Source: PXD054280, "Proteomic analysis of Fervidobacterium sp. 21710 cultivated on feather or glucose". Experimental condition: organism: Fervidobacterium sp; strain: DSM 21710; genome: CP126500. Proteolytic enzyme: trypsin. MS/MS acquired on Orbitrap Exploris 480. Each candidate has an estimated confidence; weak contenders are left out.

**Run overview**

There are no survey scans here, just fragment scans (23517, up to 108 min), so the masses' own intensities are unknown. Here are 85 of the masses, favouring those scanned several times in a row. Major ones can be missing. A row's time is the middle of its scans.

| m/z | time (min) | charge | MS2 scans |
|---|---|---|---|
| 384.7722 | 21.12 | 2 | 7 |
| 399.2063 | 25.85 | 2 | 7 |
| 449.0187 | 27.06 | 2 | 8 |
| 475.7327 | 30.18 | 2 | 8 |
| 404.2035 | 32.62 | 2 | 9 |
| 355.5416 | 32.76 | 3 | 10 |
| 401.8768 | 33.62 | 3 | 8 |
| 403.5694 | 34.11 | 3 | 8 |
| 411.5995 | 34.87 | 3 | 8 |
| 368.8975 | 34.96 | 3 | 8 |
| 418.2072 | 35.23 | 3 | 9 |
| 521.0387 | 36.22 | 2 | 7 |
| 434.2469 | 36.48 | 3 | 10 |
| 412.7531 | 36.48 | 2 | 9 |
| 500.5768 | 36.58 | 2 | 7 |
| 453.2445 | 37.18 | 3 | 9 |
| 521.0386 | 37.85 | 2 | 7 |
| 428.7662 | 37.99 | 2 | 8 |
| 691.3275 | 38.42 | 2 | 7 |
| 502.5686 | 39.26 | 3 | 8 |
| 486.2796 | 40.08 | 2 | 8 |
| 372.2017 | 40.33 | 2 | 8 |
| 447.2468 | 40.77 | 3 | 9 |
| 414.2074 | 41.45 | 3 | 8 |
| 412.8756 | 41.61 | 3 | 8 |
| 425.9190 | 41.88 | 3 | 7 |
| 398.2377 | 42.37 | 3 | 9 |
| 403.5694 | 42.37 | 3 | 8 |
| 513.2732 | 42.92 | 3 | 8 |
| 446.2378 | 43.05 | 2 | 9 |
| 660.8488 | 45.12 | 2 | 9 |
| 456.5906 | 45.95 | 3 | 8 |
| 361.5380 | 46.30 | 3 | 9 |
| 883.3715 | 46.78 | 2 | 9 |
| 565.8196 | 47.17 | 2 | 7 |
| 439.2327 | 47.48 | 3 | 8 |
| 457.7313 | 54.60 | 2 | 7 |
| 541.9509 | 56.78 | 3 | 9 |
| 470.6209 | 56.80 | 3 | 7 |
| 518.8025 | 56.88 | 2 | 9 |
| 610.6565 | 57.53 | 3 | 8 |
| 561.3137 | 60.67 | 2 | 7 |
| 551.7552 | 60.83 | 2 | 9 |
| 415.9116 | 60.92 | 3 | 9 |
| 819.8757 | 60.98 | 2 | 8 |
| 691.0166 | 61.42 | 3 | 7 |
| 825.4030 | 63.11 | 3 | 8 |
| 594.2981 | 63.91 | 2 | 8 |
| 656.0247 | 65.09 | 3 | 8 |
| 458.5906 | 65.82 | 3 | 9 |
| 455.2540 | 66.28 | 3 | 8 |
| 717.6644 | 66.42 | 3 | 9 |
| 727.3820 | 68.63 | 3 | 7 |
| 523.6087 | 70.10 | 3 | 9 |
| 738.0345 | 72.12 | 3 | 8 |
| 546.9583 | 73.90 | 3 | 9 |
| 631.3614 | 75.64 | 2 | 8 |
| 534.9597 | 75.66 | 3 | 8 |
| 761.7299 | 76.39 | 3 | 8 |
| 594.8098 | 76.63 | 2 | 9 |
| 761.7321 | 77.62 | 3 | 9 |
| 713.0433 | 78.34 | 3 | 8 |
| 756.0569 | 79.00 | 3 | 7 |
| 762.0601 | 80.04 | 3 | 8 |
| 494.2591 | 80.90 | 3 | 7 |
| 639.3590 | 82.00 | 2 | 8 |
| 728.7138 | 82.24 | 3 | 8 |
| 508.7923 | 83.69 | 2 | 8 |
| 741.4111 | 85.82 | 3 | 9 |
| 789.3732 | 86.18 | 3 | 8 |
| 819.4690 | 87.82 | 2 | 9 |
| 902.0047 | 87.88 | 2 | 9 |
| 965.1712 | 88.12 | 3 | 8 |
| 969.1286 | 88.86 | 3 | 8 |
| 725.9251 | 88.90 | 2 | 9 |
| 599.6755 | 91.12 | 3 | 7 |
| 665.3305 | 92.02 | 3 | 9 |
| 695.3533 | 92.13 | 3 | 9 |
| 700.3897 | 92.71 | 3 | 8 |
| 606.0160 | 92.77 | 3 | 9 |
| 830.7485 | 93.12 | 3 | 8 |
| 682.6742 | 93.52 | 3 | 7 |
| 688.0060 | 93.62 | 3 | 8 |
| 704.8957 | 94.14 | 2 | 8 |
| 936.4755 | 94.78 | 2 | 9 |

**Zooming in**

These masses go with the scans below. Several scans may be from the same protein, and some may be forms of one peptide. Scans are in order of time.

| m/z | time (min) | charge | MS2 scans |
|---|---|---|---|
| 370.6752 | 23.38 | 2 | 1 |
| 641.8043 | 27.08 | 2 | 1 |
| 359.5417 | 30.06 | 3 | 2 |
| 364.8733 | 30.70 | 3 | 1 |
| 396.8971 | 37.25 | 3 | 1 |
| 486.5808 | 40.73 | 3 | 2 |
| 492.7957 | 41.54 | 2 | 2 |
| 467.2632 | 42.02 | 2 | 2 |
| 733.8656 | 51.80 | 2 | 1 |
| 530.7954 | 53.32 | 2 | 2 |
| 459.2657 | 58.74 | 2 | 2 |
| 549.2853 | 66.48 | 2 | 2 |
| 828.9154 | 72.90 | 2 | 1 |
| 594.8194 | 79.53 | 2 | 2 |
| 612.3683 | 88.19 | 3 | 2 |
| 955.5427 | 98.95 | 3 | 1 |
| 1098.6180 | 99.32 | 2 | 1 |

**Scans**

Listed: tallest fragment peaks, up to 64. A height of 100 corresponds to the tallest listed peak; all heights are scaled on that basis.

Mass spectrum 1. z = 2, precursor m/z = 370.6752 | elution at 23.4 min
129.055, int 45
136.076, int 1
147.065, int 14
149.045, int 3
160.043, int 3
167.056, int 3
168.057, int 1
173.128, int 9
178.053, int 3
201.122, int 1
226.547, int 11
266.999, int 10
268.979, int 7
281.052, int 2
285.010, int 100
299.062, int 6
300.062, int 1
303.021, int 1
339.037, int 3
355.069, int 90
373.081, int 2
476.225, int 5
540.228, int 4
Sequence: no reliable match

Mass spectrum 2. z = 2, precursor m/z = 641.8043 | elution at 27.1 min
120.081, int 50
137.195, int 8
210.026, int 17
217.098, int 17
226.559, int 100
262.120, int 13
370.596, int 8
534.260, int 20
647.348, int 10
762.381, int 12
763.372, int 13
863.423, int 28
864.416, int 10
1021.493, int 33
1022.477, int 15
Sequence: FNGTTDIANSSR
Assignment confidence: fairly confident
From: Phosphate-binding protein (JM64_06200, A0A172T3R8, Fervidobacterium pennivorans)
Annotation: 120.081 [imm F], 1021.493 [y10+], 863.423 [y8+], 534.260 [y5+], 262.120 [b2+], 762.381 [y7+], 647.348 [y6+]

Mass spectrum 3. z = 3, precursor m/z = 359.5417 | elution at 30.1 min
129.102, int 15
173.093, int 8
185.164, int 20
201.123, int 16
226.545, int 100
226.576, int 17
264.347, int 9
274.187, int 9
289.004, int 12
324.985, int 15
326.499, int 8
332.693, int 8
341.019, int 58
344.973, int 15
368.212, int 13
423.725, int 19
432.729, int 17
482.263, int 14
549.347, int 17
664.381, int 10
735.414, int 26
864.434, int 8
Sequence: IVEADKFVR
Assignment confidence: confident
From: D-glycerate dehydrogenase (ENT72_08565, A0A172T2D2, Fervidobacterium pennivorans)
Annotation: 735.414 [y6+], 185.164 [a2+], 423.725 [y7-H2O++], 432.729 [y7++], 549.347 [y4+], 482.263 [y8++], 368.212 [y6++], 664.381 [y5+], 274.187 [y2+], 332.693 [y5++]

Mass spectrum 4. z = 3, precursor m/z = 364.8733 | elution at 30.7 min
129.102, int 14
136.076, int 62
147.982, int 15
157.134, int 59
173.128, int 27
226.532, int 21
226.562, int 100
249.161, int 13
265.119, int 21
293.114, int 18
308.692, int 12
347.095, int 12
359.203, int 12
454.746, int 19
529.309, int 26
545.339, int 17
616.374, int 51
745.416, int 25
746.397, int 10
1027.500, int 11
Sequence: ALYEALKER
Assignment confidence: confident
From: D-glycerate dehydrogenase (ENT72_08565, A0A172T2D2, Fervidobacterium pennivorans)
Annotation: 136.076 [imm Y], 157.134 [a2+], 616.374 [y5+], 745.416 [y6+], 265.119 [int YE-CO], 454.746 [y7++], 293.114 [int YE], 545.339 [y4+], 308.692 [y5++], 359.203 [prec-NH3+++]

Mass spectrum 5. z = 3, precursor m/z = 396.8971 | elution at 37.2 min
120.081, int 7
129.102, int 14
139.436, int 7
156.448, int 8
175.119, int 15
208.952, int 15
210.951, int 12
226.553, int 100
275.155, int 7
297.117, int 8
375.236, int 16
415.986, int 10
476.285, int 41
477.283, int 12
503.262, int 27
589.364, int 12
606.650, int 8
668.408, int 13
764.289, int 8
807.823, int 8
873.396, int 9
Sequence: KC(+57.02)TLPLTSIR
Assignment confidence: confident
From: Acetate CoA-transferase (JM64_03890, A0A172T2H0, Fervidobacterium pennivorans)
Annotation: 476.285 [y4+], 503.262 [b4+], 375.236 [y3+], 175.119 [y1+], 668.408 [y6-H2O+], 589.364 [y5+]

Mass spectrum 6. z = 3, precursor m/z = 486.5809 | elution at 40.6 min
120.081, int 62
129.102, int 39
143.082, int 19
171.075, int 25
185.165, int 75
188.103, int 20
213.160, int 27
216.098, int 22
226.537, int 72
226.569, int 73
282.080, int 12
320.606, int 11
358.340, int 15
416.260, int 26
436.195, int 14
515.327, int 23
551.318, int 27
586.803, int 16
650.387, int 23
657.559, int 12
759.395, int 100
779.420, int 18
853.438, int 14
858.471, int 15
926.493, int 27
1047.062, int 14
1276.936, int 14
Sequence: NTASGTFEVFKEK
Assignment confidence: fairly confident
From: Phosphate-binding protein (JM64_06200, A0A172T3R8, Fervidobacterium pennivorans)
Annotation: 120.081 [imm F], 129.102 [y1-H2O+], 551.318 [y4+], 926.493 [y7+], 650.387 [y5+], 216.098 [b2+], 188.103 [a2+], 779.420 [y6+]
Further peaks fit a co-eluting peptide: LVDEVGIAR [z=2] - 213.160 [b2+], 416.260 [y4+], 515.327 [y5+], 759.395 [y7+], 858.471 [y8+]

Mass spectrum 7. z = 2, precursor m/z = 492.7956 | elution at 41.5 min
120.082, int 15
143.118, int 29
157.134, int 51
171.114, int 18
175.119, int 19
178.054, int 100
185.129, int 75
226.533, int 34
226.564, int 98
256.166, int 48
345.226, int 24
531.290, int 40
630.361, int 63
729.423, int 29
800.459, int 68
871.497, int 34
Sequence: IAAVVADVAR
Assignment confidence: confident
From: Phosphomethylpyrimidine synthase (thiC, A0A7V4KDP2, Fervidobacterium pennivorans)
Annotation: 185.129 [b2+], 800.459 [y8+], 630.361 [y6+], 157.134 [a2+], 256.166 [b3+], 531.290 [y5+], 871.497 [y9+], 143.118 [int AV-CO], 729.423 [y7+], 345.226 [y3+], 175.119 [y1+], 171.114 [int AV]

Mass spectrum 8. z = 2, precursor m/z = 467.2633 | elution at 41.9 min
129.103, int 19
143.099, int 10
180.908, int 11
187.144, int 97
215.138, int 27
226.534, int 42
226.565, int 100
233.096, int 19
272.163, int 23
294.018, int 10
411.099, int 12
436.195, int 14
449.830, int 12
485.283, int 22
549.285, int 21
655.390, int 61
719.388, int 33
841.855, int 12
Sequence: TLGIIGM(+15.99)GR
Assignment confidence: confident
From: D-glycerate dehydrogenase (ENT72_08565, A0A172T2D2, Fervidobacterium pennivorans)
Annotation: 187.144 [a2+], 655.390 [y7-CH4SO+], 719.388 [y7+], 215.138 [b2+], 272.163 [b3+], 485.283 [y5-CH4SO+], 549.285 [y5+], 436.195 [y4+]

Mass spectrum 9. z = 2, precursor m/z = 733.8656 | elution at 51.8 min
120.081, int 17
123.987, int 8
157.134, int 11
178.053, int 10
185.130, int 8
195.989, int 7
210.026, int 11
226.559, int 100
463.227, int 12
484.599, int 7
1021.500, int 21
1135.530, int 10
Sequence: ALFNGTTDIANSSR
Assignment confidence: fairly confident
From: Phosphate-binding protein (JM64_06200, A0A172T3R8, Fervidobacterium pennivorans)
Annotation: 1021.500 [y10+], 120.081 [imm F], 463.227 [y4+], 157.134 [a2+], 1135.530 [y11+], 185.130 [b2+]

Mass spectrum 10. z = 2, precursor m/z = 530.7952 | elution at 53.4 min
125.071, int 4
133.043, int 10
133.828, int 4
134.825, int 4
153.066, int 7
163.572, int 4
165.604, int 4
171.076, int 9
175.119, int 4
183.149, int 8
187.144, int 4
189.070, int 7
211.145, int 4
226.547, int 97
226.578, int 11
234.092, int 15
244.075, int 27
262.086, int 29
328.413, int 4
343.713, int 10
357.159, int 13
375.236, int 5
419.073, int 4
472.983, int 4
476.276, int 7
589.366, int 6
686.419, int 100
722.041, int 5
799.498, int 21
Compared with scan 5, the neutral mass is about 128.09 Da lighter. Recurring here: scan 5's y1+, y3+ and y5+.
Sequence: C(+57.02)TLPLTSIR
Assignment confidence: confident
From: Acetate CoA-transferase (JM64_03890, A0A172T2H0, Fervidobacterium pennivorans)
Annotation: 686.419 [y6+], 262.086 [b2+], 244.075 [b2-H2O+], 799.498 [y7+], 234.092 [a2+], 357.159 [b3-H2O+], 343.713 [y6++], 133.043 [a1+], 183.149 [int LP-CO], 589.366 [y5+], 375.236 [y3+], 175.119 [y1+], 211.145 [int LP]

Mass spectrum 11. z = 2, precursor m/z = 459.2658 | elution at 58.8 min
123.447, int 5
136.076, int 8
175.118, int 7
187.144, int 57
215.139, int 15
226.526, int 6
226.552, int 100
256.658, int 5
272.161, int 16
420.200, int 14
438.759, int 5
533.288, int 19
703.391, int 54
Compared with scan 8, this peptide measures about 16.00 Da lighter. Shared peaks include scan 8's b2+ and b3+. Moved by the same mass: scan 8's y4+ to 420.200, y5+ to 533.288, y7+ to 703.391.
Sequence: TLGIIGMGR
Assignment confidence: confident
From: D-glycerate dehydrogenase (ENT72_08565, A0A172T2D2, Fervidobacterium pennivorans)
Annotation: 187.144 [a2+], 703.391 [y7+], 533.288 [y5+], 272.161 [b3+], 215.139 [b2+], 420.200 [y4+], 175.118 [y1+]

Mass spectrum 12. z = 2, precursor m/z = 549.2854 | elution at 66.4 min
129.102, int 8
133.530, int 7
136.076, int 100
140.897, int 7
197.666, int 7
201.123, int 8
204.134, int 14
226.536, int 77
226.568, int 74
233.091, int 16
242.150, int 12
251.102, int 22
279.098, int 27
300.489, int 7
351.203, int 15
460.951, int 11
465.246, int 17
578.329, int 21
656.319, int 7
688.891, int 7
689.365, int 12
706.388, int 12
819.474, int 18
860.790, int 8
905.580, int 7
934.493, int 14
Sequence: YDIQLNFGK
Assignment confidence: confident
From: Outer membrane protein beta-barrel domain-containing protein (ENT78_08700, A0A7V4NG13, Fervidobacterium pennivorans)
Annotation: 136.076 [imm Y], 279.098 [b2+], 251.102 [a2+], 578.329 [y5+], 819.474 [y7+], 465.246 [y4+], 351.203 [y3+], 934.493 [y8+], 204.134 [y2+], 706.388 [y6+], 689.365 [y6-NH3+], 242.150 [int IQ], 129.102 [y1-H2O+]

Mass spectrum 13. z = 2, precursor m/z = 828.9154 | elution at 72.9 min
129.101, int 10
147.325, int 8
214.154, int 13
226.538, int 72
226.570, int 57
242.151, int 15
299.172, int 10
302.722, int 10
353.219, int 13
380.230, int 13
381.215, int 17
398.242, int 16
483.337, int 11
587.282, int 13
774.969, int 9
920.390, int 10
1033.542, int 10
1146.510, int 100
Sequence: QLGVIPEGFEPDEAR
Assignment confidence: tentative
Close rivals: QIGVIPEGFEPDEAR (tentative)
From: DUF2922 domain-containing protein (ENT78_00945, A0A7V4KBH4, Fervidobacterium pennivorans)
Annotation (best match): 1146.510 [y10+], 381.215 [b4-NH3+], 398.242 [b4+], 242.151 [b2+], 587.282 [y5+], 214.154 [a2+], 380.230 [b4-H2O+], 299.172 [b3+]

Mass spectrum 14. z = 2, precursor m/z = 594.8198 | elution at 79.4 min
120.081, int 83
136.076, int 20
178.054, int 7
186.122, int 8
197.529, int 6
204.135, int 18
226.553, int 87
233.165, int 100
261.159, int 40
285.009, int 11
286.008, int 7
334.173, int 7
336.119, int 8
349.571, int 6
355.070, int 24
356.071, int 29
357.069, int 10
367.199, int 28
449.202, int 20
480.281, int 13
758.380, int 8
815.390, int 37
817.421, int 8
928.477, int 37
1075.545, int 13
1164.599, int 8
Sequence: LFLGYDLYGK
Assignment confidence: confident
From: D-glycerate dehydrogenase (ENT72_08565, A0A172T2D2, Fervidobacterium pennivorans)
Annotation: 233.165 [a2+], 120.081 [imm F], 261.159 [b2+], 928.477 [y8+], 815.390 [y7+], 367.199 [y3+], 136.076 [imm Y], 449.202 [int LGYD], 204.135 [y2+], 480.281 [y4+], 1075.545 [y9+], 186.122 [y2-H2O+], 758.380 [y6+], 336.119 [int GYD], 334.173 [int LGY]

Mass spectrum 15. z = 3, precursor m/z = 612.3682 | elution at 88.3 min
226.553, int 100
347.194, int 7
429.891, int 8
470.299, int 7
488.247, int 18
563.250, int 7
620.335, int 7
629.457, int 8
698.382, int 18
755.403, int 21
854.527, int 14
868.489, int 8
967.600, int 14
Sequence: IGLGRPIFLLGPLPTDR
Assignment confidence: fairly confident
From: Phosphomethylpyrimidine synthase (thiC, A0A7V4KDP2, Fervidobacterium pennivorans)
Annotation: 755.403 [y7+], 488.247 [y4+], 698.382 [y6+], 854.527 [b8+], 967.600 [b9+], 868.489 [y8+]

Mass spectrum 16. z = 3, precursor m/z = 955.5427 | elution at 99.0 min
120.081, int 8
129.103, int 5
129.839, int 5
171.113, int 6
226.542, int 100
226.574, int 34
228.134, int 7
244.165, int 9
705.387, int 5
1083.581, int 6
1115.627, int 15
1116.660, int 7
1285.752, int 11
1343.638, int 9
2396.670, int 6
Sequence: VAQELKEGDLVNLGIGLPTLVANYIPK
Assignment confidence: tentative
From: Acetate CoA-transferase (JM64_03890, A0A172T2H0, Fervidobacterium pennivorans), if the peptide is right
Annotation: 1115.627 [y10+], 1285.752 [y12+], 244.165 [y2+], 228.134 [int GIG], 171.113 [b2+], 1083.581 [b10+], 129.103 [y1-H2O+], 705.387 [y6+]

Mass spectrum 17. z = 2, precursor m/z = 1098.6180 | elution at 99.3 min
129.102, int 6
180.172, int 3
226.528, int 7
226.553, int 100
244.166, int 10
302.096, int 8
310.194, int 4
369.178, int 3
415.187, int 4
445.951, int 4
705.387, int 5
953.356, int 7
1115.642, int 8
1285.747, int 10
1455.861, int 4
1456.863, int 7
Sequence: EGDLVNLGIGLPTLVANYIPK
Assignment confidence: fairly confident
From: Acetate CoA-transferase (JM64_03890, A0A172T2H0, Fervidobacterium pennivorans)
Annotation: 244.166 [y2+], 1285.747 [y12+], 1115.642 [y10+], 302.096 [b3+], 1456.863 [y14+ isotope], 129.102 [y1-H2O+], 705.387 [y6+], 1455.861 [y14+], 415.187 [b4+]

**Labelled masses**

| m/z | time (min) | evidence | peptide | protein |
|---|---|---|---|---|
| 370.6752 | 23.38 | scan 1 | unassigned | - |
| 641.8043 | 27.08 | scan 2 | FNGTTDIANSSR | Phosphate-binding protein (A0A172T3R8) |
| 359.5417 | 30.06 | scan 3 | IVEADKFVR | D-glycerate dehydrogenase (A0A172T2D2) |
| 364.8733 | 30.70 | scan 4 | ALYEALKER | D-glycerate dehydrogenase (A0A172T2D2) |
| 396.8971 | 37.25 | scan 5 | KC(+57.02)TLPLTSIR | Acetate CoA-transferase (A0A172T2H0) |
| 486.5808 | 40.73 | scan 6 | NTASGTFEVFKEK | Phosphate-binding protein (A0A172T3R8) |
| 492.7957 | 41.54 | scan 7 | IAAVVADVAR | thiC |
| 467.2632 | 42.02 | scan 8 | TLGIIGM(+15.99)GR | D-glycerate dehydrogenase (A0A172T2D2) |
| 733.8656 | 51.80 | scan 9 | ALFNGTTDIANSSR | Phosphate-binding protein (A0A172T3R8) |
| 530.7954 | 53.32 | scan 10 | C(+57.02)TLPLTSIR | Acetate CoA-transferase (A0A172T2H0) |
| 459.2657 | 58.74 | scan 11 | TLGIIGMGR | D-glycerate dehydrogenase (A0A172T2D2) |
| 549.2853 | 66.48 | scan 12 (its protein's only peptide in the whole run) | YDIQLNFGK | Outer membrane protein beta-barrel domain-containing protein (A0A7V4NG13) (rests on one peptide) |
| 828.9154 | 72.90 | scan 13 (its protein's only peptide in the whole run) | QLGVIPEGFEPDEAR (I or L uncertain) | DUF2922 domain-containing protein (A0A7V4KBH4) (rests on one peptide) |
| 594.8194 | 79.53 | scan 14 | LFLGYDLYGK | D-glycerate dehydrogenase (A0A172T2D2) |
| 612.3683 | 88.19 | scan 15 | IGLGRPIFLLGPLPTDR | thiC |
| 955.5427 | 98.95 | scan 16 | VAQELKEGDLVNLGIGLPTLVANYIPK (uncertain) | Acetate CoA-transferase (A0A172T2H0), if the peptide is right |
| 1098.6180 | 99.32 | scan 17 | EGDLVNLGIGLPTLVANYIPK | Acetate CoA-transferase (A0A172T2H0) |

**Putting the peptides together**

- Scans 2, 6 and 9: 3 peptides of Phosphate-binding protein (JM64_06200, A0A172T3R8, Fervidobacterium pennivorans). These scans cover residues 64-77 and 151-163 of its 275 residues.
- Scans 3, 4, 8, 11 and 14: 4 peptides of D-glycerate dehydrogenase (ENT72_08565, A0A172T2D2, Fervidobacterium pennivorans). These scans cover residues 122-130, 141-159 and 249-257 of its 332 residues.
- Scans 5, 10 and 17: 3 peptides of Acetate CoA-transferase (JM64_03890, A0A172T2H0, Fervidobacterium pennivorans). These scans cover residues 19-39 and 157-166 of its 216 residues. Scan 16 may belong here too.
- Scans 7 and 15: 2 peptides of Phosphomethylpyrimidine synthase (thiC, A0A7V4KDP2, Fervidobacterium pennivorans). These scans cover residues 285-301 and 351-360 of its 427 residues.